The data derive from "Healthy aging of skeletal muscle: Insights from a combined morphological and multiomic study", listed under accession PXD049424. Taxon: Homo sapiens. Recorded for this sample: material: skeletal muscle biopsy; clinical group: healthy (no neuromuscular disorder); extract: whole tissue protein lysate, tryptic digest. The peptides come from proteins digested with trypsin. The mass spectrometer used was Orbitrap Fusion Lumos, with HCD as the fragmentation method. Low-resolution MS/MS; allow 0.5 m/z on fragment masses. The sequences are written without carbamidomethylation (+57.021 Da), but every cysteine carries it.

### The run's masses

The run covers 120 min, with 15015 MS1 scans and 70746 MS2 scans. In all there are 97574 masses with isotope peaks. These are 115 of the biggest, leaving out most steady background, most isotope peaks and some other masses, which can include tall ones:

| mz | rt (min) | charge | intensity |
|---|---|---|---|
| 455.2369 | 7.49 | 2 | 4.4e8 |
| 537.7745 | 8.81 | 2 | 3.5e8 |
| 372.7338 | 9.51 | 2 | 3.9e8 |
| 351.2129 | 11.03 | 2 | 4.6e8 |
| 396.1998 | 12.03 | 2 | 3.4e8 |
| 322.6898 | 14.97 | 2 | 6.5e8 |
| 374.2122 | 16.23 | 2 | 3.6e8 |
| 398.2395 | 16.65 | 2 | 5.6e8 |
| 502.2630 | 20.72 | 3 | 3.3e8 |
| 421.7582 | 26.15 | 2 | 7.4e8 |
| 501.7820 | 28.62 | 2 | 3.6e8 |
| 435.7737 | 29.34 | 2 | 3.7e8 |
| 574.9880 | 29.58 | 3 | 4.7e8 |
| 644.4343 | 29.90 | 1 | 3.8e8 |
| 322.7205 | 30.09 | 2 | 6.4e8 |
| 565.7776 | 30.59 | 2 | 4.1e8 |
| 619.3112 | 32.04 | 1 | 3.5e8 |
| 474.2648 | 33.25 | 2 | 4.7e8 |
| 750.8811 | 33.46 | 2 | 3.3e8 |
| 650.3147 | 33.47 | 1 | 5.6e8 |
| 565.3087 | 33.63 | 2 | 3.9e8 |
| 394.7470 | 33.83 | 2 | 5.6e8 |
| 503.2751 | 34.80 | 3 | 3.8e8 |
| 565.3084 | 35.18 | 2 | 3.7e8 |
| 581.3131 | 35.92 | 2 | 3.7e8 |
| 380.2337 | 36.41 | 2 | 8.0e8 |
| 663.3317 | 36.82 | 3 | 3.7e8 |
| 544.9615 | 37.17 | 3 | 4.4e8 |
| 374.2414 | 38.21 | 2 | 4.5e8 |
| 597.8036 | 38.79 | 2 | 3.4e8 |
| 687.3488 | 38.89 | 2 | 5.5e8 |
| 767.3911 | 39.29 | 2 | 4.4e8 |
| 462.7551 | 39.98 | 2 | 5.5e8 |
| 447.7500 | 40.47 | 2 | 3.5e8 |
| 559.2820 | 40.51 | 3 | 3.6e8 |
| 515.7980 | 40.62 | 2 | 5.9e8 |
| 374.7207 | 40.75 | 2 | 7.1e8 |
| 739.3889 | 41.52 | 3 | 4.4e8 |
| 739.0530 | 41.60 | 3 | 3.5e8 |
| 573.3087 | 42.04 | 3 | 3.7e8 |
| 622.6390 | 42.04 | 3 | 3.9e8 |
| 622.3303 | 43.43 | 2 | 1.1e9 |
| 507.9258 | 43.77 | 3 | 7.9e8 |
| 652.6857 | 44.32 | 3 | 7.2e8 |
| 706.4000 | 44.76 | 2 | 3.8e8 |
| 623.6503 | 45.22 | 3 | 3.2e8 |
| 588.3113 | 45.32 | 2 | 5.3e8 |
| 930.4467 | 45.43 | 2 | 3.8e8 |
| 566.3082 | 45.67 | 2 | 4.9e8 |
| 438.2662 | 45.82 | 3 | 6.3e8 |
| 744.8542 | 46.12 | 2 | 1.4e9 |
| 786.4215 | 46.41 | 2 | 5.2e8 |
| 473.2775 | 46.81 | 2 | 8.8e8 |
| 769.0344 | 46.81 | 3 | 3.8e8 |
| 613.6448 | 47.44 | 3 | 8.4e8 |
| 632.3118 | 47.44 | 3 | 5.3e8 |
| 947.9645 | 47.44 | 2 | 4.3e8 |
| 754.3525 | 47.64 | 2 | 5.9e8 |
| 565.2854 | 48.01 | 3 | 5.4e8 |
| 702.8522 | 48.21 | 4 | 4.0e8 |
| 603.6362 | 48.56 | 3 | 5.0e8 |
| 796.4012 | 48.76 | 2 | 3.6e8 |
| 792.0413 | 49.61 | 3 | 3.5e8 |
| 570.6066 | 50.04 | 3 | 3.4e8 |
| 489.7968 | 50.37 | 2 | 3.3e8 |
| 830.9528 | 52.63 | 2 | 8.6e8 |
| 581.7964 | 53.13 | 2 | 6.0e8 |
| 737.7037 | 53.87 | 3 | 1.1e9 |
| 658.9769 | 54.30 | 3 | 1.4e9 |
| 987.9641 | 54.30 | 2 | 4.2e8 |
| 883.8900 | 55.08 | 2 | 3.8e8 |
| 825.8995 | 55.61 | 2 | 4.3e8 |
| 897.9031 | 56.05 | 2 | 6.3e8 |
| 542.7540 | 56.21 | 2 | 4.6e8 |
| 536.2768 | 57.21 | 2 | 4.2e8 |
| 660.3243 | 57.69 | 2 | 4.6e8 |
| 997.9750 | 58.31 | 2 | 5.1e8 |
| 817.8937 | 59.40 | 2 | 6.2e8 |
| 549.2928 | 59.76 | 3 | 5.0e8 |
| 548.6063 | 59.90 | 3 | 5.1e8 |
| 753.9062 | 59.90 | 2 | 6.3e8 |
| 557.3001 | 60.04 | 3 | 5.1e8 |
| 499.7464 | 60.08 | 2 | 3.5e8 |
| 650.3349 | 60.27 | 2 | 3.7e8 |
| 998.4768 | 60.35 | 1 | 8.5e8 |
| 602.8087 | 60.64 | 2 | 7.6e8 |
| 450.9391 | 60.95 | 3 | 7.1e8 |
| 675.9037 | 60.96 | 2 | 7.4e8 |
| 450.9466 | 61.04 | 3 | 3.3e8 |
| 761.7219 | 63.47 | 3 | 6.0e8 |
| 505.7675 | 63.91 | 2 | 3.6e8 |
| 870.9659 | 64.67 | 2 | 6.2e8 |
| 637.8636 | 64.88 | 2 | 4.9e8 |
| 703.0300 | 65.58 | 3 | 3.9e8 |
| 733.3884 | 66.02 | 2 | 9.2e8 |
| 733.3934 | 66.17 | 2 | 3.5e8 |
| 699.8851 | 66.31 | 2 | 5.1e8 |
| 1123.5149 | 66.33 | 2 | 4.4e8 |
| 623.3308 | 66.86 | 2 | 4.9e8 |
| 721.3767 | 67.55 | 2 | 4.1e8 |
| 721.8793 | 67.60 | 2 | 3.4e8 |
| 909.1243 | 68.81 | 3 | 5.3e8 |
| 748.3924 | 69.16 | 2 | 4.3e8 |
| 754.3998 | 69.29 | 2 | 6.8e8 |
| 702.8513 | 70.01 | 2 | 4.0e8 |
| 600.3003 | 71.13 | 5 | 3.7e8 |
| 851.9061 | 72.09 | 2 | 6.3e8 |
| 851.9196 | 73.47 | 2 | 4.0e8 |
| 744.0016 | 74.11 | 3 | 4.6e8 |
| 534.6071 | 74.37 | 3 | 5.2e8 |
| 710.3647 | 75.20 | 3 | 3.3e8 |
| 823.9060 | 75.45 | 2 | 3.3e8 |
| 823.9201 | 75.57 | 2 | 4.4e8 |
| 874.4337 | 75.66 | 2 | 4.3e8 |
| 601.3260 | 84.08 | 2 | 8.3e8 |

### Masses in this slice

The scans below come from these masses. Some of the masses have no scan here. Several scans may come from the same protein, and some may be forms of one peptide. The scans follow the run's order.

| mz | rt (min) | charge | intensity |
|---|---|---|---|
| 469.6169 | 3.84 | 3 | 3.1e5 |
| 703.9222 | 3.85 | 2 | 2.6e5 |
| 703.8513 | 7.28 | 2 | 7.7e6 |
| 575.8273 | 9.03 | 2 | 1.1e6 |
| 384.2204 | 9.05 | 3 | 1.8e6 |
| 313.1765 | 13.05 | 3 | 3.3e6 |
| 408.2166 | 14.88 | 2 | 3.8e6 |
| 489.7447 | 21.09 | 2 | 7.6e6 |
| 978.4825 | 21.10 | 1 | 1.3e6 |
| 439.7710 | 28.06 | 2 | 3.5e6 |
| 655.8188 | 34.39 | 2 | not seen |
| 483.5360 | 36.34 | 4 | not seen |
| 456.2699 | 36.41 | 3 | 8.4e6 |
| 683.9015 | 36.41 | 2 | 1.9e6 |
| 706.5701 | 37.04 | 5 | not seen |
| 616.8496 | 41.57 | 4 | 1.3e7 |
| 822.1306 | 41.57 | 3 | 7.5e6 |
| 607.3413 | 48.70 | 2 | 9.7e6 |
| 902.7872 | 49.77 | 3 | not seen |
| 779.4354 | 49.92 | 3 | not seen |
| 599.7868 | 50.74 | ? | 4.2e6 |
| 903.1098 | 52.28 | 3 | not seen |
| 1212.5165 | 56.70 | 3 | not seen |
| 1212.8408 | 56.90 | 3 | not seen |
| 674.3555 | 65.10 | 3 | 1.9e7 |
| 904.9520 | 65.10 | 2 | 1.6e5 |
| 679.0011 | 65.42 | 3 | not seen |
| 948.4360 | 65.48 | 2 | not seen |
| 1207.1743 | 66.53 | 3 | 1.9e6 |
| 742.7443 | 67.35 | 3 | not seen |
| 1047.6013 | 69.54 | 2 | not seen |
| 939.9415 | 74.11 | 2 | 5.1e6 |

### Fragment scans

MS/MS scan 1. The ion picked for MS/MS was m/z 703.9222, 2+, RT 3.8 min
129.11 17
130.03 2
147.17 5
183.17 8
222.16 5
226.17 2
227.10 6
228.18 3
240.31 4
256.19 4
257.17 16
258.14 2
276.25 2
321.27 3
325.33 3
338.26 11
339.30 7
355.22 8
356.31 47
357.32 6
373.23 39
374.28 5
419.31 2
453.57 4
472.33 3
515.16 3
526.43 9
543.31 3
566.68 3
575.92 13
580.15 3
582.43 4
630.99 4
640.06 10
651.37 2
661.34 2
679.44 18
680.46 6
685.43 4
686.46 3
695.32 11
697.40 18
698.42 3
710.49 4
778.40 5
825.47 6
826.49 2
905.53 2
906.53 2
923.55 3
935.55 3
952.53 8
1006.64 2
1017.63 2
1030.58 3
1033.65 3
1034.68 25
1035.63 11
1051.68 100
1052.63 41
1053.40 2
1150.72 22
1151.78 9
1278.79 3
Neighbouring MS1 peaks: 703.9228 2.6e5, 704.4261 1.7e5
Fragment annotation: 147.17 [y(1)] | 276.25 [y(2)] | 373.23 [y(3)] | 472.33 [y(4)] | 697.40 [y(6)] | 825.47 [y(7)] | 1051.68 [y(9)] | 526.43 [y(9)(2+)] | 1150.72 [y(10)] | 575.92 [y(10)(2+)] | 1278.79 [y(11)] | 640.06 [y(11)(2+)] | 257.17 [b(2)] | 356.31 [b(3)] | 582.43 [b(5)] | 710.49 [b(6)] | 935.55 [b(8)] | 1034.68 [b(9)] | 129.11 [y(1)-H2O] | 355.22 [y(3)-H2O] | 679.44 [y(6)-H2O] | 1033.65 [y(9)-H2O] | 240.31 [b(2)-NH3] | 338.26 [b(3)-H2O] | 1017.63 [b(9)-NH3] | 1006.64 [a(9)] | 357.32 [b(3)+i] | 374.28 [y(3)+i] | 698.42 [y(6)+i] | 826.49 [y(7)+i] | 1035.63 [b(9)+i] | 1052.63 [y(9)+i] | 1151.78 [y(10)+i]
Matches:
1. KKVPEKPQVPEK: 0.99

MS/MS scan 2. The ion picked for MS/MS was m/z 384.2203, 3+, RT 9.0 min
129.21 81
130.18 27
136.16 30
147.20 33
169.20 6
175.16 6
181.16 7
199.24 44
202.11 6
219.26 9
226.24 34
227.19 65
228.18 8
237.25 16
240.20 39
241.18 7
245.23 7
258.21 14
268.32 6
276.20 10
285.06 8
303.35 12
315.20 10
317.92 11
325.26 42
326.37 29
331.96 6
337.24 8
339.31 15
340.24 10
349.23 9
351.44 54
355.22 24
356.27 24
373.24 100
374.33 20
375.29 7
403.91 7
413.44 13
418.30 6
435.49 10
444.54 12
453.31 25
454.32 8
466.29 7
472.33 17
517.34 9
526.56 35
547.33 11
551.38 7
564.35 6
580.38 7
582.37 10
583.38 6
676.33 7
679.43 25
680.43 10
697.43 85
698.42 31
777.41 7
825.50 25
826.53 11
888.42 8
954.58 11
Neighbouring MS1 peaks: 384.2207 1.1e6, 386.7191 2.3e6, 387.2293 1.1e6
Relative to scan 1, the neutral mass is about 256.19 Da lighter. Recurring here: scan 1's y(1), y(2), y(3), y(4), y(6), y(7) and y(9)(2+). Shifted by that mass: that scan's b(8) to 679.43 (b(6) here).
Fragment annotation: 147.20 [y(1)] | 276.20 [y(2)] | 373.24 [y(3)] | 472.33 [y(4)] | 697.43 [y(6)] | 349.23 [y(6)(2+)] | 825.50 [y(7)] | 413.44 [y(7)(2+)] | 954.58 [y(8)] | 526.56 [y(9)(2+)] | 351.44 [y(9)(3+)] | 551.38 [b(5)] | 679.43 [b(6)] | 129.21 [y(1)-H2O] | 258.21 [y(2)-H2O] | 355.22 [y(3)-H2O] | 582.37 [y(5)-H2O] | 517.34 [y(9)-H2O(2+)] | 169.20 [a(2)] | 374.33 [y(3)+i] | 680.43 [b(6)+i] | 698.42 [y(6)+i] | 826.53 [y(7)+i]
Matches:
1. VPEKPQVPEK: 0.99

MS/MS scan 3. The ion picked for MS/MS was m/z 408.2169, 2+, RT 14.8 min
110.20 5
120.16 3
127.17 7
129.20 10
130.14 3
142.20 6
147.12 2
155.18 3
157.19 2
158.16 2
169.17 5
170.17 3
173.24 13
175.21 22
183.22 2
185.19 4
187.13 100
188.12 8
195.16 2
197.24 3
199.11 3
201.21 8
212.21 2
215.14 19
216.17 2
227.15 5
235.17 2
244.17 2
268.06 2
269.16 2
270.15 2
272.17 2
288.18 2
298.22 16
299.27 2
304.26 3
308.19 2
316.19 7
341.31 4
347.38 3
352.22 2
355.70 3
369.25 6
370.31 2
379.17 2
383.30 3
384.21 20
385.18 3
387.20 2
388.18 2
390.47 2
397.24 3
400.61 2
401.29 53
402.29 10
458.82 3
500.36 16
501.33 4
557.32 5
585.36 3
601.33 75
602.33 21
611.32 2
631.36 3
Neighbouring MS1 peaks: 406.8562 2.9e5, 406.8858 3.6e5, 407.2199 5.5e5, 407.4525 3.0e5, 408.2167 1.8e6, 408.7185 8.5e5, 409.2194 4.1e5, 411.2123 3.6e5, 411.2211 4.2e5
Fragment annotation: 175.21 [y(1)] | 304.26 [y(2)] | 401.29 [y(3)] | 500.36 [y(4)] | 601.33 [y(5)] | 215.14 [b(2)] | 316.19 [b(3)] | 157.19 [y(1)-H2O] | 383.30 [y(3)-H2O] | 384.21 [y(3)-NH3] | 197.24 [b(2)-H2O] | 298.22 [b(3)-H2O] | 397.24 [b(4)-H2O] | 187.13 [a(2)] | 385.18 [y(3)-NH3+i] | 402.29 [y(3)+i] | 501.33 [y(4)+i] | 602.33 [y(5)+i]
Matches:
1. DVTVPER: 0.99

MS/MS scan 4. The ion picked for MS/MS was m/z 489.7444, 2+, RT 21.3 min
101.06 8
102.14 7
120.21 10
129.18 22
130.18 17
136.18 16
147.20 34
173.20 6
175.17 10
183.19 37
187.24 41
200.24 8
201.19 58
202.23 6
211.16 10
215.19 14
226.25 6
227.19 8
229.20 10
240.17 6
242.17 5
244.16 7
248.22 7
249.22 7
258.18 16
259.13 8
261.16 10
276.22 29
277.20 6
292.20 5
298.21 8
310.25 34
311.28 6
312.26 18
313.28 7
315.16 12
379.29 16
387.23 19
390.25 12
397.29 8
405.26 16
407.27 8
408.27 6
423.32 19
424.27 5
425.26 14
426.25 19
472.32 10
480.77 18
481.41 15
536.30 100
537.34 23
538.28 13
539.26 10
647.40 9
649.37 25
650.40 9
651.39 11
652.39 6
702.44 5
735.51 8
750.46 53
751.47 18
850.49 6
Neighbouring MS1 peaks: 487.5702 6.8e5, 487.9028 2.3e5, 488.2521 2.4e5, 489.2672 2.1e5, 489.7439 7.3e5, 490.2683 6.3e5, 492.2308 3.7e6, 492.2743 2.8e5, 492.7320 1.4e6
Fragment annotation: 147.20 [y(1)] | 276.22 [y(2)] | 405.26 [y(3)] | 536.30 [y(4)] | 649.37 [y(5)] | 750.46 [y(6)] | 229.20 [b(2)] | 129.18 [y(1)-H2O] | 258.18 [y(2)-H2O] | 387.23 [y(3)-H2O] | 211.16 [b(2)-H2O] | 312.26 [b(3)-H2O] | 201.19 [a(2)] | 425.26 [b(4)-H2O or y(7)(2+)] | 480.77 [precursor-H2O(2+)] | 537.34 [y(4)+i] | 650.40 [y(5)+i] | 751.47 [y(6)+i]
Matches:
1. EVTIMEEK: 0.99

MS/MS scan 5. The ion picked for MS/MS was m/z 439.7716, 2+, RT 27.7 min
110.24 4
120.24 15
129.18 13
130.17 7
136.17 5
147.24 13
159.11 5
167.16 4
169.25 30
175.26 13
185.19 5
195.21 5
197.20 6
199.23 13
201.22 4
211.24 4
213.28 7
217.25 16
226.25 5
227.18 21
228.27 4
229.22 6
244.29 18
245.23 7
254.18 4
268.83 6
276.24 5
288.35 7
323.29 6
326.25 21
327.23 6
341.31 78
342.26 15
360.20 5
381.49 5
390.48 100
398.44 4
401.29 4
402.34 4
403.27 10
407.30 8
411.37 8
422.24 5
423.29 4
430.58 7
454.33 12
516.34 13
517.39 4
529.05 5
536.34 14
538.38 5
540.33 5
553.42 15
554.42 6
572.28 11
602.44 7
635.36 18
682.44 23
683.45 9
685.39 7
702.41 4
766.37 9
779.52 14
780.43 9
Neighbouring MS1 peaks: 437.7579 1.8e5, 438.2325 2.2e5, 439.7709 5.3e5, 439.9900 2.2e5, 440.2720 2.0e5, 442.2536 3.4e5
Fragment annotation: 147.24 [y(1)] | 244.29 [y(2)] | 341.31 [y(3)] | 454.33 [y(4)] | 553.42 [y(5)] | 682.44 [y(6)] | 779.52 [y(7)] | 390.48 [y(7)(2+)] | 197.20 [b(2)] | 326.25 [b(3)] | 538.38 [b(5)] | 635.36 [b(6)] | 129.18 [y(1)-H2O] | 226.25 [y(2)-H2O] | 227.18 [y(2)-NH3] | 323.29 [y(3)-H2O] | 407.30 [b(4)-H2O] | 169.25 [a(2)] | 554.42 [y(5)+i] | 683.45 [y(6)+i] | 780.43 [y(7)+i]
Matches:
1. VPEVLPPK: 0.99

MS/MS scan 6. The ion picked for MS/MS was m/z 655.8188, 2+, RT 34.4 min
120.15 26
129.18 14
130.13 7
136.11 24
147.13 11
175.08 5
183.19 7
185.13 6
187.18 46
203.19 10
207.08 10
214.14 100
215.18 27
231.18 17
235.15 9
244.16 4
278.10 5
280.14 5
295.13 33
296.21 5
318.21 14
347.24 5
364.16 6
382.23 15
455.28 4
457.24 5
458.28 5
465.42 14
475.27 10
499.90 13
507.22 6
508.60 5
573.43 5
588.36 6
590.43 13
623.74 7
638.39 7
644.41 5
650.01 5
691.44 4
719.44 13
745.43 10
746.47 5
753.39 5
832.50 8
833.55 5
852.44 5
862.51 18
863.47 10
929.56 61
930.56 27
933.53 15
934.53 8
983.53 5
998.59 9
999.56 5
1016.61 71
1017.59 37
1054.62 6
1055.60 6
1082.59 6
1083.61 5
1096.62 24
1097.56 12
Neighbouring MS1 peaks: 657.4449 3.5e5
Fragment annotation: 147.13 [y(1)] | 347.24 [y(3)] | 475.27 [y(4)] | 590.43 [y(5)] | 719.44 [y(6)] | 832.50 [y(7)] | 929.56 [y(8)] | 465.42 [y(8)(2+)] | 1016.61 [y(9)] | 295.13 [b(2)] | 382.23 [b(3)] | 129.18 [y(1)-H2O] | 458.28 [y(4)-NH3] | 998.59 [y(9)-H2O] | 499.90 [y(9)-H2O(2+)] | 364.16 [b(3)-H2O] | 833.55 [y(7)+i] | 930.56 [y(8)+i] | 1017.59 [y(9)+i]
Matches:
1. FM[Oxidation]SPLEDQTVK: 0.99

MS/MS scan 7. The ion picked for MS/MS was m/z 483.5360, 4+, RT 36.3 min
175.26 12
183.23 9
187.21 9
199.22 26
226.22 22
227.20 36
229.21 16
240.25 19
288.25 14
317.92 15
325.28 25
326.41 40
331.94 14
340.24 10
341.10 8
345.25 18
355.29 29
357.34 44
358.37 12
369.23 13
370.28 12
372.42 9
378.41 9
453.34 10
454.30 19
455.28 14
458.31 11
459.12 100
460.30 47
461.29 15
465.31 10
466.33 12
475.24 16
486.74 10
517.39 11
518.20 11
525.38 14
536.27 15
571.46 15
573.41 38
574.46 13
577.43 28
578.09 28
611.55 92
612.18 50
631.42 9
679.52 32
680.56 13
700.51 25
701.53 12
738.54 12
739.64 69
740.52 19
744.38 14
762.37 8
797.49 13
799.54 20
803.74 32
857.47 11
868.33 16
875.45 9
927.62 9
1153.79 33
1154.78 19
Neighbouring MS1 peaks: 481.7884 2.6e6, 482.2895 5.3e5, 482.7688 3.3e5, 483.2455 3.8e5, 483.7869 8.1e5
Compared with scan 2, this peptide measures about 780.48 Da heavier. Shared peaks include scan 2's b(6). Shifted by that mass, divided by the ion's charge: that scan's y(1) to 927.62 (y(8) here), y(3) to 1153.79 (y(10) here), y(6)(2+) to 739.64 (y(13)(2+) here), y(7)(2+) to 803.74 (y(14)(2+) here), y(9)(3+) to 611.55 (y(16)(3+) here).
Fragment annotation: 357.34 [y(3)] | 458.31 [y(4)] | 571.46 [y(5)] | 700.51 [y(6)] | 799.54 [y(7)] | 927.62 [y(8)] | 1153.79 [y(10)] | 577.43 [y(10)(2+)] | 739.64 [y(13)(2+)] | 803.74 [y(14)(2+)] | 868.33 [y(15)(2+)] | 611.55 [y(16)(3+)] | 326.41 [b(3)] | 454.30 [b(4)] | 679.52 [b(6)] | 340.24 [b(6)(2+) or y(3)-NH3] | 358.37 [y(3)+i] | 680.56 [b(6)+i] | 701.53 [y(6)+i] | 1154.78 [y(10)+i]
Matches:
1. VPEKPQVPEKVELTPLK: 0.99

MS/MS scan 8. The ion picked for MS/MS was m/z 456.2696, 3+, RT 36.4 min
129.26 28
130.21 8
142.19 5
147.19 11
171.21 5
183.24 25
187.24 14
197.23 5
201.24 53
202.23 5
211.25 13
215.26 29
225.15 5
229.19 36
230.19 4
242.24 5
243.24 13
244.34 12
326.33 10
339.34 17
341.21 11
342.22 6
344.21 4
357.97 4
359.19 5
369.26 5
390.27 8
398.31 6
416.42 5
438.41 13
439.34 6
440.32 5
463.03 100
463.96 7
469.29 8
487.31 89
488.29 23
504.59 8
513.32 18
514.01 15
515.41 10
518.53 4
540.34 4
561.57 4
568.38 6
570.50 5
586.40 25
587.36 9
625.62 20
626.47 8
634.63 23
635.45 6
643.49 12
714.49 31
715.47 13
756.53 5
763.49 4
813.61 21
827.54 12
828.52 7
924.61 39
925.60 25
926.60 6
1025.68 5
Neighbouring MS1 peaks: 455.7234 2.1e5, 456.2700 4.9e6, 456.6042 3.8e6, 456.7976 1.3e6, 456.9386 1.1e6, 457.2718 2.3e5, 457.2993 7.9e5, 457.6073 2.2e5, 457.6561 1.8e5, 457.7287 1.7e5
Fragment annotation: 147.19 [y(1)] | 390.27 [y(4)] | 487.31 [y(5)] | 586.40 [y(6)] | 714.49 [y(7)] | 357.97 [y(7)(2+)] | 827.54 [y(8)] | 924.61 [y(9)] | 463.03 [y(9)(2+)] | 1025.68 [y(10)] | 513.32 [y(10)(2+)] | 634.63 [y(12)(2+)] | 229.19 [b(2)] | 540.34 [b(5)] | 129.26 [y(1)-H2O] | 469.29 [y(5)-H2O] | 568.38 [y(6)-H2O] | 625.62 [y(12)-H2O(2+)] | 211.25 [b(2)-H2O] | 763.49 [b(7)-H2O] | 201.24 [a(2)] | 488.29 [y(5)+i] | 587.36 [y(6)+i] | 715.47 [y(7)+i] | 828.52 [y(8)+i] | 925.60 [y(9)+i]
Matches:
1. VELTPLKVPGGEK: 0.99

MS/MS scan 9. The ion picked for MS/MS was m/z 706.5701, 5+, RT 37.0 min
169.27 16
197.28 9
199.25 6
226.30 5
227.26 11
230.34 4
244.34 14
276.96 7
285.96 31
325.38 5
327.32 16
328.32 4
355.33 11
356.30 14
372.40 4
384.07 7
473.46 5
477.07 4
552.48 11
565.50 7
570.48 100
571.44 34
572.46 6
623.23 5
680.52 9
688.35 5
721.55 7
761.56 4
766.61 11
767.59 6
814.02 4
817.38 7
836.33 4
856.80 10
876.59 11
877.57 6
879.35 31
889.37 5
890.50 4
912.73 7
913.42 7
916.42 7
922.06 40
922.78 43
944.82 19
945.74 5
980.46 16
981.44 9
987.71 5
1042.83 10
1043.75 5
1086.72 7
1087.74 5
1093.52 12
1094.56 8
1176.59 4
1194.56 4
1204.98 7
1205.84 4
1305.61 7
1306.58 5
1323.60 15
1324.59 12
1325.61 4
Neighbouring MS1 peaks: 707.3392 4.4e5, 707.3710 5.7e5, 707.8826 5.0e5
Fragment annotation: 244.34 [y(2)] | 372.40 [y(3)] | 473.46 [y(4)] | 570.48 [y(5)] | 285.96 [y(5)(2+)] | 766.61 [y(7)] | 688.35 [b(5)] | 817.38 [b(6)] | 980.46 [b(7)] | 1093.52 [b(8)] | 1194.56 [b(9)] | 1323.60 [b(10)] | 944.82 [b(15)(2+)] | 1042.83 [b(17)(2+)] | 922.06 [b(23)(3+)] | 226.30 [y(2)-H2O] | 227.26 [y(2)-NH3] | 355.33 [y(3)-NH3] | 552.48 [y(5)-H2O] | 1176.59 [b(9)-H2O] | 1305.61 [b(10)-H2O] | 571.44 [y(5)+i] | 767.59 [y(7)+i] | 981.44 [b(7)+i] | 1094.56 [b(8)+i] | 1306.58 [b(10)-H2O+i] | 1324.59 [b(10)+i]
Matches:
1. YEEHEEYITEPEKPIPVKPVPEEPVPTKPK: 0.99

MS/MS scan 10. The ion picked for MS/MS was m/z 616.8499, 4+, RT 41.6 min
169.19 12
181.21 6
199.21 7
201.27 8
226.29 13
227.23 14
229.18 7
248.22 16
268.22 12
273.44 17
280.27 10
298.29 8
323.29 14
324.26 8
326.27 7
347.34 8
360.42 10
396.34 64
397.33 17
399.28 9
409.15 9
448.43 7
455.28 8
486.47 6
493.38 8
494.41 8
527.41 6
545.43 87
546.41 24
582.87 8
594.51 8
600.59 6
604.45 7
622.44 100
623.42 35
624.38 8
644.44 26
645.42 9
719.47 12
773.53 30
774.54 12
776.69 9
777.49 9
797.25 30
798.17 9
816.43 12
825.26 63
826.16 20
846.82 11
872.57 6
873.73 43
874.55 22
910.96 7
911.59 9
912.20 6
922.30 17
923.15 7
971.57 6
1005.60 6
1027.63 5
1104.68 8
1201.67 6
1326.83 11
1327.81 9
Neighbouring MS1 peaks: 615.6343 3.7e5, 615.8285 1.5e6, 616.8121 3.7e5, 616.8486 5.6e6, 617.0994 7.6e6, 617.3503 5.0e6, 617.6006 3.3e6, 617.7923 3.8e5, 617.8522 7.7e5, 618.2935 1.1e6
Fragment annotation: 248.22 [y(2)] | 347.34 [y(3)] | 448.43 [y(4)] | 545.43 [y(5)] | 273.44 [y(5)(2+)] | 644.44 [y(6)] | 773.53 [y(7)] | 872.57 [y(8)] | 1326.83 [y(12)] | 776.69 [y(14)(2+)] | 825.26 [y(15)(2+)] | 873.73 [y(16)(2+)] | 582.87 [y(16)(3+)] | 922.30 [y(17)(2+)] | 226.29 [b(2)] | 396.34 [b(4)] | 493.38 [b(5)] | 622.44 [b(6)] | 719.47 [b(7)] | 360.42 [b(7)(2+)] | 409.15 [b(8)(2+)] | 797.25 [b(15)(2+)] | 846.82 [b(16)(2+)] | 910.96 [b(17)(2+)] | 527.41 [y(5)-H2O] | 280.27 [b(3)-NH3] | 604.45 [b(6)-H2O] | 594.51 [a(6)] | 397.33 [b(4)+i] | 546.41 [y(5)+i] | 623.42 [b(6)+i] | 645.42 [y(6)+i] | 774.54 [y(7)+i] | 1327.81 [y(12)+i]
Matches:
1. KPAVPEPPPPKPVEEVEVPTVTK: 0.99

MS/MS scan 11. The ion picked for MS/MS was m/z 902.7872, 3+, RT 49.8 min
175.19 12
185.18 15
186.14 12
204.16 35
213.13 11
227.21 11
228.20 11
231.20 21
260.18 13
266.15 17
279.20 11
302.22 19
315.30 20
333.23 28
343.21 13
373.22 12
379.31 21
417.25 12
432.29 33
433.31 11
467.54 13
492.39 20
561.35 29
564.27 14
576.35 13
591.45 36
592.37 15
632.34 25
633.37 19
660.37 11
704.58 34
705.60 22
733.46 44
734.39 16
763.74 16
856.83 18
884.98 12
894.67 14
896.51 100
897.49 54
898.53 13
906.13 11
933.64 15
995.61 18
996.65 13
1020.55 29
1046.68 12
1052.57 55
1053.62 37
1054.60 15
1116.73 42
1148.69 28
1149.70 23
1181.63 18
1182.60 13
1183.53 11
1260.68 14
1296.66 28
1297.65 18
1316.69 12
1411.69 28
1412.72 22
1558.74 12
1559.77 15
Fragment annotation: 204.16 [y(2)] | 333.23 [y(3)] | 432.29 [y(4)] | 561.35 [y(5)] | 632.34 [y(6)] | 733.46 [y(7)] | 896.51 [y(8)] | 995.61 [y(9)] | 1052.57 [y(10)] | 1181.63 [y(11)] | 1296.66 [y(12)] | 1411.69 [y(13)] | 1558.74 [y(14)] | 266.15 [b(2)] | 379.31 [b(3)] | 492.39 [b(4)] | 591.45 [b(5)] | 704.58 [b(6)] | 933.64 [b(8)] | 467.54 [b(8)(2+)] | 1020.55 [b(9)] | 1148.69 [b(10)] | 763.74 [b(13)(2+)] | 856.83 [b(15)(2+)] | 906.13 [b(16)(2+)] | 315.30 [y(3)-H2O] | 433.31 [y(4)+i] | 592.37 [b(5)+i] | 734.39 [y(7)+i] | 897.49 [y(8)+i] | 996.65 [y(9)+i] | 1053.62 [y(10)+i] | 1149.70 [b(10)+i] | 1182.60 [y(11)+i] | 1297.65 [y(12)+i] | 1412.72 [y(13)+i]
Matches:
1. KHILVINDSQFDDEGVYTAEVEGK: 0.90

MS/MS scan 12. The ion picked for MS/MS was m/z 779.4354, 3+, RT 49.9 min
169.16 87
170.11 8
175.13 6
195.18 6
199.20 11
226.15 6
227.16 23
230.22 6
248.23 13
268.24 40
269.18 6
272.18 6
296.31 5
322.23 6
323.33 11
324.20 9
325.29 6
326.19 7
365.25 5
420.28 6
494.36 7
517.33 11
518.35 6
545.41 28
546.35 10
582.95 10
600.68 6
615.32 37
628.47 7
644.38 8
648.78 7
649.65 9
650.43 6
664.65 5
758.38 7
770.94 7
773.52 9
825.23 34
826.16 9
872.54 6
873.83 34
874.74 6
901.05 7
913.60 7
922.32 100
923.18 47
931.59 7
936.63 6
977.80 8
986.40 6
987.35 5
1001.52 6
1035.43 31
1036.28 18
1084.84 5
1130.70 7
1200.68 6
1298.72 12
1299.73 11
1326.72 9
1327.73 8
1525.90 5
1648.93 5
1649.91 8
Compared with scan 10, this peptide measures about 128.09 Da lighter. The peaks in common include that scan's y(6), y(7), y(8), y(12), y(15)(2+), y(16)(2+), y(16)(3+) and y(17)(2+). Moved by the same mass: scan 10's b(4) to 268.24 (b(3) here), b(5) to 365.25 (b(4) here), b(6) to 494.36 (b(5) here).
Fragment annotation: 248.23 [y(2)] | 545.41 [y(5)] | 644.38 [y(6)] | 773.52 [y(7)] | 872.54 [y(8)] | 1001.52 [y(9)] | 1130.70 [y(10)] | 1326.72 [y(12)] | 1648.93 [y(15)] | 825.23 [y(15)(2+)] | 873.83 [y(16)(2+)] | 582.95 [y(16)(3+)] | 922.32 [y(17)(2+)] | 1035.43 [y(19)(2+)] | 1084.84 [y(20)(2+)] | 169.16 [b(2)] | 268.24 [b(3)] | 365.25 [b(4)] | 494.36 [b(5)] | 230.22 [y(2)-H2O] | 615.32 [y(11)(2+) or y(17)(3+)] | 546.35 [y(5)+i] | 1327.73 [y(12)+i]
Matches:
1. PAVPEPPPPKPVEEVEVPTVTK: 0.99

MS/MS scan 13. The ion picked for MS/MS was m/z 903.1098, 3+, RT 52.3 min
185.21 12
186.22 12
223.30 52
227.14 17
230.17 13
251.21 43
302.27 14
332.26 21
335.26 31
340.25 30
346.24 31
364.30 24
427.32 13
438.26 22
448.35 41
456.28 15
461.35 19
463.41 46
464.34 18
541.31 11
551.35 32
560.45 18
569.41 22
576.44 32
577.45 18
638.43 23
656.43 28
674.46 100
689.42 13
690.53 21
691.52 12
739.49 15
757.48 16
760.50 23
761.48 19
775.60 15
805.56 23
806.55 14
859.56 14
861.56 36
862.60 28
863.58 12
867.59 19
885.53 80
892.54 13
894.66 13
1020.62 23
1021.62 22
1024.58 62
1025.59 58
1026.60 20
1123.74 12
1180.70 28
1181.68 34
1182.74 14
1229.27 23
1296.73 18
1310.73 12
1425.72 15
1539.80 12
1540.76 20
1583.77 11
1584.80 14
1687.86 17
Fragment annotation: 332.26 [y(3)] | 461.35 [y(4)] | 560.45 [y(5)] | 689.42 [y(6)] | 760.50 [y(7)] | 861.56 [y(8)] | 1024.58 [y(9)] | 1123.74 [y(10)] | 1180.70 [y(11)] | 1539.80 [y(14)] | 1229.27 [y(22)(2+)] | 251.21 [b(2)] | 364.30 [b(3)] | 463.41 [b(4)] | 576.44 [b(5)] | 690.53 [b(6)] | 805.56 [b(7)] | 892.54 [b(8)] | 1584.80 [b(14)] | 223.30 [a(2)] | 464.34 [b(4)+i] | 691.52 [b(6)+i] | 806.55 [b(7)+i]
Matches:
1. HILVINDSQ[Deamidated]FDDEGVYTAEVEGKK: 0.20
2. HILVINDSQFDDEGVYTAEVEGKK as its M+1 isotope: 0.10

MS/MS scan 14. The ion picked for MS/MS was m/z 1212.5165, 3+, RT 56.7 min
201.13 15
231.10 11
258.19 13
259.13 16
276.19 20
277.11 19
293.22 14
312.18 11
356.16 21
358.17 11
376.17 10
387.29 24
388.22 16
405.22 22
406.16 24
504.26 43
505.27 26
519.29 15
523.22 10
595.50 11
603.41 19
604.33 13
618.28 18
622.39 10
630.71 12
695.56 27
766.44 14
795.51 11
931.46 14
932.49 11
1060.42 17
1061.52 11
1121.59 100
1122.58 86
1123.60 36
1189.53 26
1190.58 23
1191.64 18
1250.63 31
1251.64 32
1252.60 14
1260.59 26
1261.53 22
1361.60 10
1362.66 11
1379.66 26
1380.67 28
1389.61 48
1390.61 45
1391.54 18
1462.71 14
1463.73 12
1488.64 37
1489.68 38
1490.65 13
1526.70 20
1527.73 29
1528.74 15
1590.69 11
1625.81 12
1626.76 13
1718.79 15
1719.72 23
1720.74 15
Fragment annotation: 276.19 [y(2)] | 405.22 [y(3)] | 504.26 [y(4)] | 603.41 [y(5)] | 766.44 [y(6)] | 1121.59 [y(9)] | 1250.63 [y(10)] | 1379.66 [y(11)] | 1526.70 [y(12)] | 1625.81 [y(13)] | 259.13 [b(2)] | 931.46 [b(7)] | 1060.42 [b(8)] | 1189.53 [b(9)] | 595.50 [b(9)(2+)] | 1260.59 [b(10)] | 630.71 [b(10)(2+)] | 1389.61 [b(11)] | 695.56 [b(11)(2+)] | 1488.64 [b(12)] | 795.51 [b(13)(2+)] | 1718.79 [b(14)] | 258.19 [y(2)-H2O] | 387.29 [y(3)-H2O] | 231.10 [a(2)] | 1361.60 [a(11) or y(11)-H2O] | 932.49 [b(7)+i] | 1061.52 [b(8)+i] | 1122.58 [y(9)+i] | 1190.58 [b(9)+i] | 1261.53 [b(10)+i] | 1380.67 [y(11)+i] | 1390.61 [b(11)+i] | 1489.68 [b(12)+i] | 1626.76 [y(13)+i]
Matches:
1. EEEREEEEEAEVTEYEVM[Oxidation]EEPEEYVVEEK: 0.90

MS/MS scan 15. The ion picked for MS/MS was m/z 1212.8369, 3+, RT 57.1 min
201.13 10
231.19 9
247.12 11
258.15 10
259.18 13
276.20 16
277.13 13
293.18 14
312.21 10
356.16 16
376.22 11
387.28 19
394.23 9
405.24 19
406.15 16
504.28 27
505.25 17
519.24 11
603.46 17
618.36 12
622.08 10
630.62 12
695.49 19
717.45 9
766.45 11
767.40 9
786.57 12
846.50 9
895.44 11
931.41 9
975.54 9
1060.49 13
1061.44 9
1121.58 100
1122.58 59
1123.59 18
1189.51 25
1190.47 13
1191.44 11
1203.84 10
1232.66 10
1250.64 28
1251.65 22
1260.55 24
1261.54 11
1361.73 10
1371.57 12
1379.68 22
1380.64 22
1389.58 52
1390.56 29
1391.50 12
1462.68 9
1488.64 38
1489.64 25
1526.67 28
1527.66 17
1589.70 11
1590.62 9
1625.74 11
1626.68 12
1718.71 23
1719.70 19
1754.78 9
Fragment annotation: 276.20 [y(2)] | 405.24 [y(3)] | 504.28 [y(4)] | 603.46 [y(5)] | 766.45 [y(6)] | 895.44 [y(7)] | 1121.58 [y(9)] | 1250.64 [y(10)] | 1379.68 [y(11)] | 1526.67 [y(12)] | 1625.74 [y(13)] | 1754.78 [y(14)] | 259.18 [b(2)] | 931.41 [b(7)] | 1060.49 [b(8)] | 1189.51 [b(9)] | 1260.55 [b(10)] | 1389.58 [b(11)] | 695.49 [b(11)(2+)] | 1488.64 [b(12)] | 1589.70 [b(13)] | 1718.71 [b(14)] | 258.15 [y(2)-H2O] | 387.28 [y(3)-H2O] | 1232.66 [y(10)-H2O] | 231.19 [a(2)] | 1061.44 [b(8)+i] | 1122.58 [y(9)+i] | 1190.47 [b(9)+i] | 1251.65 [y(10)+i] | 1261.54 [b(10)+i] | 1380.64 [y(11)+i] | 1390.56 [b(11)+i] | 1489.64 [b(12)+i] | 1527.66 [y(12)+i] | 1590.62 [b(13)+i] | 1626.68 [y(13)+i] | 1719.70 [b(14)+i]
Matches:
1. EEEREEEEEAEVTEYEVM[Oxidation]EEPEEYVVEEK as its M+1 isotope: 0.85

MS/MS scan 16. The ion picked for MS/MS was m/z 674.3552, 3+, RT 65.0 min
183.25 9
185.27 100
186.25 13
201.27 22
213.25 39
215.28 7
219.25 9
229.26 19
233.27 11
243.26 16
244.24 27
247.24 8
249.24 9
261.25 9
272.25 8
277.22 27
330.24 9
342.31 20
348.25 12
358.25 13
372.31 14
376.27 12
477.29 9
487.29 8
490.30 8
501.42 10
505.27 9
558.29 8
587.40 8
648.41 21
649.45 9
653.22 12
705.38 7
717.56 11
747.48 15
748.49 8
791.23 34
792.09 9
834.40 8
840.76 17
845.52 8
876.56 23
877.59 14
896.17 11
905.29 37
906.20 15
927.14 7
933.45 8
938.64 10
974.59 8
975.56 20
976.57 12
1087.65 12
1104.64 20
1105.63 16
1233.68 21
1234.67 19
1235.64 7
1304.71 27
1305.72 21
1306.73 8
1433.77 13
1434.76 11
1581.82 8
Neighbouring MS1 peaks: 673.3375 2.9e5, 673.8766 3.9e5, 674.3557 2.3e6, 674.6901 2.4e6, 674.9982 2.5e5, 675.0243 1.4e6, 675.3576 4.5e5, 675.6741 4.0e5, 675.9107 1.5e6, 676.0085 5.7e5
Fragment annotation: 244.24 [y(2)] | 372.31 [y(3)] | 501.42 [y(4)] | 648.41 [y(5)] | 747.48 [y(6)] | 876.56 [y(7)] | 975.56 [y(8)] | 1104.64 [y(9)] | 1233.68 [y(10)] | 1304.71 [y(11)] | 653.22 [y(11)(2+)] | 1433.77 [y(12)] | 791.23 [y(13)(2+)] | 840.76 [y(14)(2+)] | 905.29 [y(15)(2+)] | 213.25 [b(2)] | 342.31 [b(3)] | 1087.65 [y(9)-NH3] | 896.17 [y(15)-H2O(2+)] | 185.27 [a(2)] | 717.56 [y(12)(2+) or b(6)] | 649.45 [y(5)+i] | 748.49 [y(6)+i] | 877.59 [y(7)+i] | 976.57 [y(8)+i] | 1105.63 [y(9)+i] | 1234.67 [y(10)+i] | 1305.72 [y(11)+i] | 1434.76 [y(12)+i]
Matches:
1. VIEVFEAEEVEVFEKPK: 0.99

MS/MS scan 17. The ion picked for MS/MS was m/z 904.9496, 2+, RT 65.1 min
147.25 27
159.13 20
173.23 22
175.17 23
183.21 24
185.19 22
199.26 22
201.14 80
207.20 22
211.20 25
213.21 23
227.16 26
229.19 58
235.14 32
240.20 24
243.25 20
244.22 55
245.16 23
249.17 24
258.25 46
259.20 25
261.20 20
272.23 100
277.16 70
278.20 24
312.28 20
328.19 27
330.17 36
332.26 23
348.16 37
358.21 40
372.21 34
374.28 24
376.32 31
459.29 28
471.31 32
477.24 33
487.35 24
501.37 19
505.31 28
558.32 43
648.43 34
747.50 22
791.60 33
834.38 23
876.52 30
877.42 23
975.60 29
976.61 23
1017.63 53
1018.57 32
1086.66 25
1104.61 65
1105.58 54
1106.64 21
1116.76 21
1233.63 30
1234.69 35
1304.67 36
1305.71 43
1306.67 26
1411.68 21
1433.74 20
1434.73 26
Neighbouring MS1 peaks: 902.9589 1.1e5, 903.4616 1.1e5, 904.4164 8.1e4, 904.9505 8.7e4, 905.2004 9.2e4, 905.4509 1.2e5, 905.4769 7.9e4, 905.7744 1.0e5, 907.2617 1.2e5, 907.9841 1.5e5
Compared with scan 16, the neutral mass is about 212.16 Da lighter. The two peak together, so the shorter may have broken off the longer in the ion source. Recurring here: that scan's y(5), y(6), y(7), y(8), y(9), y(10), y(11) and y(12).
Fragment annotation: 147.25 [y(1)] | 244.22 [y(2)] | 372.21 [y(3)] | 501.37 [y(4)] | 648.43 [y(5)] | 747.50 [y(6)] | 876.52 [y(7)] | 975.60 [y(8)] | 1104.61 [y(9)] | 1233.63 [y(10)] | 1304.67 [y(11)] | 1433.74 [y(12)] | 229.19 [b(2)] | 376.32 [b(3)] | 505.31 [b(4)] | 834.38 [b(7)] | 227.16 [y(2)-NH3] | 1086.66 [y(9)-H2O] | 211.20 [b(2)-H2O] | 358.21 [b(3)-H2O] | 487.35 [b(4)-H2O] | 558.32 [b(5)-H2O] | 201.14 [a(2)] | 348.16 [a(3)] | 477.24 [a(4)] | 976.61 [y(8)+i] | 1105.58 [y(9)+i]
Matches:
1. EVFEAEEVEVFEKPK: 0.99

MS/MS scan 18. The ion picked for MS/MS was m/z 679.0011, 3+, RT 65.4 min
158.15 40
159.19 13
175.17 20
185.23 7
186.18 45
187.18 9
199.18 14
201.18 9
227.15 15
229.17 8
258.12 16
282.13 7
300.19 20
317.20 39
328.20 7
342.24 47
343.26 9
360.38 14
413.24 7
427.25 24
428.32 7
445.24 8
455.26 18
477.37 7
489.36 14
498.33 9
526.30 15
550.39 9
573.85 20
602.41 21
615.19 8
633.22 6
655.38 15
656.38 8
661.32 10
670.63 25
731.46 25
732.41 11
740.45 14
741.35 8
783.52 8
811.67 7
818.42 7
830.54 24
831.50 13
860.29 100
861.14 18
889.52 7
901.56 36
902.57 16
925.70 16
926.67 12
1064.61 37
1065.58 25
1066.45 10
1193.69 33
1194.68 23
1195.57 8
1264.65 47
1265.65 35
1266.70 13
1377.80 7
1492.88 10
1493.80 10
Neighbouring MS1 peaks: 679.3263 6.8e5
Fragment annotation: 175.17 [y(1)] | 360.38 [y(3)] | 489.36 [y(4)] | 602.41 [y(5)] | 731.46 [y(6)] | 830.54 [y(7)] | 901.56 [y(8)] | 1064.61 [y(9)] | 1193.69 [y(10)] | 1264.65 [y(11)] | 633.22 [y(11)(2+)] | 1377.80 [y(12)] | 1492.88 [y(13)] | 498.33 [y(13)(3+)] | 811.67 [y(14)(2+)] | 860.29 [y(15)(2+)] | 573.85 [y(15)(3+)] | 925.70 [y(16)(2+)] | 186.18 [b(2)] | 317.20 [b(3)] | 342.24 [y(3)-H2O] | 300.19 [b(3)-NH3] | 526.30 [b(5)-NH3] | 477.37 [b(9)-H2O(2+)] | 158.15 [a(2)] | 732.41 [y(6)+i] | 831.50 [y(7)+i] | 902.57 [y(8)+i] | 1065.58 [y(9)+i] | 1194.68 [y(10)+i] | 1265.65 [y(11)+i] | 1493.80 [y(13)+i]
Matches:
1. NAMPEDIAEYAVEIEGKR: 0.99

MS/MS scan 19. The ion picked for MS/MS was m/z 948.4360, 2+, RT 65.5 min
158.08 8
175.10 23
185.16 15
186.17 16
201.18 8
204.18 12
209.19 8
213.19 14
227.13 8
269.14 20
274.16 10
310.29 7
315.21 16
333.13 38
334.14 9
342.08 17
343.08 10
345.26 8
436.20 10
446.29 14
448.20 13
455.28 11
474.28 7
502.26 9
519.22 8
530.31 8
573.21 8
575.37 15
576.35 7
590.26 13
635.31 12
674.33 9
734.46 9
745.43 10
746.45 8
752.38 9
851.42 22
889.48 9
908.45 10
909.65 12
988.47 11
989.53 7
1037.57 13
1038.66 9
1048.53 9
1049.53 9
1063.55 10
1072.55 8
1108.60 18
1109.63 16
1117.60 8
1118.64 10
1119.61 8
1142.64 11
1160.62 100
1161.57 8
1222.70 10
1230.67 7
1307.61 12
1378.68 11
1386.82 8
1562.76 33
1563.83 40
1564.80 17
Fragment annotation: 204.18 [y(2)] | 333.13 [y(3)] | 446.29 [y(4)] | 575.37 [y(5)] | 674.33 [y(6)] | 745.43 [y(7)] | 908.45 [y(8)] | 1037.57 [y(9)] | 519.22 [y(9)(2+)] | 1108.60 [y(10)] | 1562.76 [y(14)] | 334.14 [b(3)] | 988.47 [b(9)] | 1563.83 [b(14)] | 186.17 [y(2)-H2O] | 315.21 [y(3)-H2O] | 576.35 [y(5)+i] | 989.53 [b(9)+i] | 1038.66 [y(9)+i] | 1109.63 [y(10)+i] | 1564.80 [b(14)+i]
Matches:
1. N[Deamidated]AM[Oxidation]PEDIAEYAVEIEGK: 0.95

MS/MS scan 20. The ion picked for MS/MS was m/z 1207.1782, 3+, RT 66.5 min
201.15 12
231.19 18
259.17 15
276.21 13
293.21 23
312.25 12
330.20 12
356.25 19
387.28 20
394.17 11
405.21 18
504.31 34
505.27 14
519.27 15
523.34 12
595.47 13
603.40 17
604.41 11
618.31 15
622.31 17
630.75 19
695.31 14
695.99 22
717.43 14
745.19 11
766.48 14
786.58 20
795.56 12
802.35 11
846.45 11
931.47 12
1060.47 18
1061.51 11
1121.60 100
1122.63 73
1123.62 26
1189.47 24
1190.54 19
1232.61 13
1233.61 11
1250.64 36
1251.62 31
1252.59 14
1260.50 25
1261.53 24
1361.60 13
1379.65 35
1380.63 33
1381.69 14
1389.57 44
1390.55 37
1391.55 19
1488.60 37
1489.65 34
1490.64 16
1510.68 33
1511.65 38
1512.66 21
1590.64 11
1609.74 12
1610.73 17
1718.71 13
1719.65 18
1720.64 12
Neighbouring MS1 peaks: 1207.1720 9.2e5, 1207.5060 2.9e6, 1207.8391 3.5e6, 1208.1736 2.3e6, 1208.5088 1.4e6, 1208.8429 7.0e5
Compared with scan 14, the neutral mass is about 16.01 Da lighter. Shared peaks include that scan's y(2), y(3), y(4), y(5), y(6), y(9), y(10) and y(11). Moved by the same mass: that scan's y(12) to 1510.68, y(13) to 1609.74.
Fragment annotation: 276.21 [y(2)] | 405.21 [y(3)] | 504.31 [y(4)] | 603.40 [y(5)] | 766.48 [y(6)] | 1121.60 [y(9)] | 1250.64 [y(10)] | 1379.65 [y(11)] | 1510.68 [y(12)] | 1609.74 [y(13)] | 259.17 [b(2)] | 802.35 [b(6)] | 931.47 [b(7)] | 1060.47 [b(8)] | 1189.47 [b(9)] | 595.47 [b(9)(2+)] | 1260.50 [b(10)] | 630.75 [b(10)(2+)] | 1389.57 [b(11)] | 695.31 [b(11)(2+)] | 1488.60 [b(12)] | 795.56 [b(13)(2+)] | 1718.71 [b(14)] | 387.28 [y(3)-H2O] | 1232.61 [y(10)-H2O] | 231.19 [a(2)] | 1361.60 [y(11)-H2O or a(11)] | 505.27 [y(4)+i] | 1061.51 [b(8)+i] | 1122.63 [y(9)+i] | 1190.54 [b(9)+i] | 1251.62 [y(10)+i] | 1261.53 [b(10)+i] | 1380.63 [y(11)+i] | 1390.55 [b(11)+i] | 1489.65 [b(12)+i] | 1511.65 [y(12)+i]
Matches:
1. EEEREEEEEAEVTEYEVMEEPEEYVVEEK: 0.99

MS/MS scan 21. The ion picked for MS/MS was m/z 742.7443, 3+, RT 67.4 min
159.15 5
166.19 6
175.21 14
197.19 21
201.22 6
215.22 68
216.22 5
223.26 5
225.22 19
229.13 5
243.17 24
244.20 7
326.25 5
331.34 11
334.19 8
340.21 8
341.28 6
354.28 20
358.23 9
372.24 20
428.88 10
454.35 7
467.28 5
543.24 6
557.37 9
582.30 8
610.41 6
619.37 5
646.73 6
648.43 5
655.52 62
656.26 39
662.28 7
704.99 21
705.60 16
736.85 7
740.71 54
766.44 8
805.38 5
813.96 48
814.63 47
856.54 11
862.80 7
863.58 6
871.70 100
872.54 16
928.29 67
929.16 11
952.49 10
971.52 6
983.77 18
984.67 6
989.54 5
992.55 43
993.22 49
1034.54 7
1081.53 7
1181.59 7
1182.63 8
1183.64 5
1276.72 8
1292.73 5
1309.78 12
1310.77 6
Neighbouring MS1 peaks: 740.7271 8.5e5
Fragment annotation: 175.21 [y(1)] | 331.34 [y(2)] | 166.19 [y(2)(2+)] | 557.37 [y(4)] | 856.54 [y(7)] | 428.88 [y(7)(2+)] | 971.52 [y(8)] | 1309.78 [y(11)] | 655.52 [y(11)(2+)] | 704.99 [y(12)(2+)] | 740.71 [y(13)(2+)] | 813.96 [y(14)(2+)] | 871.70 [y(15)(2+)] | 928.29 [y(16)(2+)] | 992.55 [y(17)(2+)] | 243.17 [b(2)] | 372.24 [b(3)] | 1292.73 [y(11)-NH3] | 983.77 [y(17)-H2O(2+)] | 225.22 [b(2)-H2O] | 354.28 [b(3)-H2O] | 467.28 [b(4)-H2O] | 582.30 [b(5)-H2O] | 215.22 [a(2)] | 656.26 [y(5) or y(17)-H2O(3+)] | 736.85 [precursor-H2O(3+)] | 1310.77 [y(11)+i]
Matches:
1. EIELDFAVPLKDVTVPERR: 0.99

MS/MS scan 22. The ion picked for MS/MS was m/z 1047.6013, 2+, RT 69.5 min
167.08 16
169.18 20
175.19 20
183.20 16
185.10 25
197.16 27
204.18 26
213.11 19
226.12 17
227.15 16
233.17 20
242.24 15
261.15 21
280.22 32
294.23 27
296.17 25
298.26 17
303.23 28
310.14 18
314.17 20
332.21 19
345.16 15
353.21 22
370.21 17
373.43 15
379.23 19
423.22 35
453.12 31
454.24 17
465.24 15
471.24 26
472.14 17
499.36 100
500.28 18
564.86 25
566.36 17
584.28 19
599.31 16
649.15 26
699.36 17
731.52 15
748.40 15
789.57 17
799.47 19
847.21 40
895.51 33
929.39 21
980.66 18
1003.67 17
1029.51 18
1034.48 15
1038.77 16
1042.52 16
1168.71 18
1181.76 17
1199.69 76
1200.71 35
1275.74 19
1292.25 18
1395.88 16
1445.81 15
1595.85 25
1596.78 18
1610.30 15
Fragment annotation: 204.18 [y(2)] | 303.23 [y(3)] | 499.36 [y(5)] | 699.36 [y(7)] | 895.51 [y(9)] | 1445.81 [y(15)] | 294.23 [b(3)] | 423.22 [b(4)] | 1199.69 [b(12)] | 1395.88 [b(14)] | 1595.85 [b(16)] | 167.08 [a(2)] | 1038.77 [precursor-H2O(2+)] | 500.28 [y(5)+i] | 1200.71 [b(12)+i] | 1596.78 [b(16)+i]
Matches:
1. PPVEPEPTPIAAPVTVPVVGK: 0.90

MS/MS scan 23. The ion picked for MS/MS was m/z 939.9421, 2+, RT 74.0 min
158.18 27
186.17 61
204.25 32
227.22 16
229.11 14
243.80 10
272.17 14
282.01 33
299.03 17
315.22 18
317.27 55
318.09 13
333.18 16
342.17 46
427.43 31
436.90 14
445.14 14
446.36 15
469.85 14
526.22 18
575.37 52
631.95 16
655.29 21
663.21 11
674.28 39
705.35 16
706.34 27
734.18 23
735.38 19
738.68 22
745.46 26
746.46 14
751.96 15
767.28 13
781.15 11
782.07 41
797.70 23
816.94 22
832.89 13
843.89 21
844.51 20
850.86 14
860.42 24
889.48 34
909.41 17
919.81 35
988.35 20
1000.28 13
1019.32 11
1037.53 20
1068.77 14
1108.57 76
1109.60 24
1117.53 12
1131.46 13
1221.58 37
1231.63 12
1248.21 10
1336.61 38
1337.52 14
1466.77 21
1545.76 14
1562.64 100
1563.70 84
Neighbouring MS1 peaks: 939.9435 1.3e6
Compared with scan 18, this peptide measures about 156.11 Da lighter. Shared peaks include that scan's b(2) and b(3). Moved by the same mass: that scan's y(3) to 204.25 (y(2) here), y(4) to 333.18 (y(3) here), y(5) to 446.36 (y(4) here), y(6) to 575.37 (y(5) here), y(7) to 674.28 (y(6) here).
Fragment annotation: 204.25 [y(2)] | 333.18 [y(3)] | 446.36 [y(4)] | 575.37 [y(5)] | 674.28 [y(6)] | 745.46 [y(7)] | 1037.53 [y(9)] | 1108.57 [y(10)] | 1221.58 [y(11)] | 1336.61 [y(12)] | 1562.64 [y(14)] | 782.07 [y(14)(2+)] | 186.17 [b(2)] | 317.27 [b(3)] | 315.22 [y(3)-H2O] | 1545.76 [y(14)-NH3] | 299.03 [b(3)-H2O] | 526.22 [b(5)-NH3] | 1117.53 [b(10)-NH3] | 158.18 [a(2)] | 746.46 [y(7)+i] | 1109.60 [y(10)+i] | 1337.52 [y(12)+i] | 1563.70 [y(14)+i]
Matches:
1. NAMPEDIAEYAVEIEGK: 0.99

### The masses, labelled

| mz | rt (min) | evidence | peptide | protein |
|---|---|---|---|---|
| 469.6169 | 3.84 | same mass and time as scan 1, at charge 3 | KKVPEKPQVPEK | TTN |
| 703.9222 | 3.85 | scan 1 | KKVPEKPQVPEK | TTN |
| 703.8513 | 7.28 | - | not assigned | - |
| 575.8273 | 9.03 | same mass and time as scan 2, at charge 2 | VPEKPQVPEK | TTN |
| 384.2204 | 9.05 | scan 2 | VPEKPQVPEK | TTN |
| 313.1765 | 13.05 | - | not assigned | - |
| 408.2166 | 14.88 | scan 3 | DVTVPER | TTN |
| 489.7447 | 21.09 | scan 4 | EVTIMEEK | TTN |
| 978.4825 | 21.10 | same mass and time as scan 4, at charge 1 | EVTIMEEK | TTN |
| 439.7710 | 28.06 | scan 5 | VPEVLPPK | TTN |
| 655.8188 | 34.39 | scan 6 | FM[Oxidation]SPLEDQTVK | TTN |
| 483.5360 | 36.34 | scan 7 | VPEKPQVPEKVELTPLK | TTN |
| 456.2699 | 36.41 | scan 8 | VELTPLKVPGGEK | TTN |
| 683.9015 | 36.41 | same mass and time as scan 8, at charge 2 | VELTPLKVPGGEK | TTN |
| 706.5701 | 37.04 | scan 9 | YEEHEEYITEPEKPIPVKPVPEEPVPTKPK | TTN |
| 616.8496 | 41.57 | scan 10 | KPAVPEPPPPKPVEEVEVPTVTK | TTN |
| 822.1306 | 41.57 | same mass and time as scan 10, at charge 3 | KPAVPEPPPPKPVEEVEVPTVTK | TTN |
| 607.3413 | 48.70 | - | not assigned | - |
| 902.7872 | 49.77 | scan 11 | KHILVINDSQFDDEGVYTAEVEGK | TTN |
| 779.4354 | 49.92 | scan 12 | PAVPEPPPPKPVEEVEVPTVTK | TTN |
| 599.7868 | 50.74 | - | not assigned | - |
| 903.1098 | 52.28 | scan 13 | HILVINDSQ[Deamidated]FDDEGVYTAEVEGKK (only a guess) | TTN, if the peptide is right |
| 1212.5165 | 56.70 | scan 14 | EEEREEEEEAEVTEYEVM[Oxidation]EEPEEYVVEEK | TTN |
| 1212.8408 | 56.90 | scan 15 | EEEREEEEEAEVTEYEVM[Oxidation]EEPEEYVVEEK as its M+1 isotope | TTN |
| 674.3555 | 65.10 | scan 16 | VIEVFEAEEVEVFEKPK | TTN |
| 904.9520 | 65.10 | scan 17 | EVFEAEEVEVFEKPK | TTN |
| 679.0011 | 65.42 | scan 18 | NAMPEDIAEYAVEIEGKR | TTN |
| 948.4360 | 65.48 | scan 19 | N[Deamidated]AM[Oxidation]PEDIAEYAVEIEGK | TTN |
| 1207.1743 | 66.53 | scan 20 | EEEREEEEEAEVTEYEVMEEPEEYVVEEK | TTN |
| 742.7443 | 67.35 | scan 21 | EIELDFAVPLKDVTVPERR | TTN |
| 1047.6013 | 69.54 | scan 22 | PPVEPEPTPIAAPVTVPVVGK | TTN |
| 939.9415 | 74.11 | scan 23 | NAMPEDIAEYAVEIEGK | TTN |

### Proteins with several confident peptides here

- Scans 1, 2, 3, 4, 5, 6, 7, 8, 9, 10, 11, 12, 14, 15, 16, 17, 18, 19, 20, 21, 22 and 23: 19 peptides of Titin (TTN, Q8WZ42). These scans cover residues 10438-10466, 10646-10653, 10706-10735, 11348-11364, 11422-11429, 11833-11857, 11901-11923, 11962-11982, 12295-12312, 12410-12428, 12465-12488 and 12503-12513 of its 34350 residues. Scan 13 may belong here too.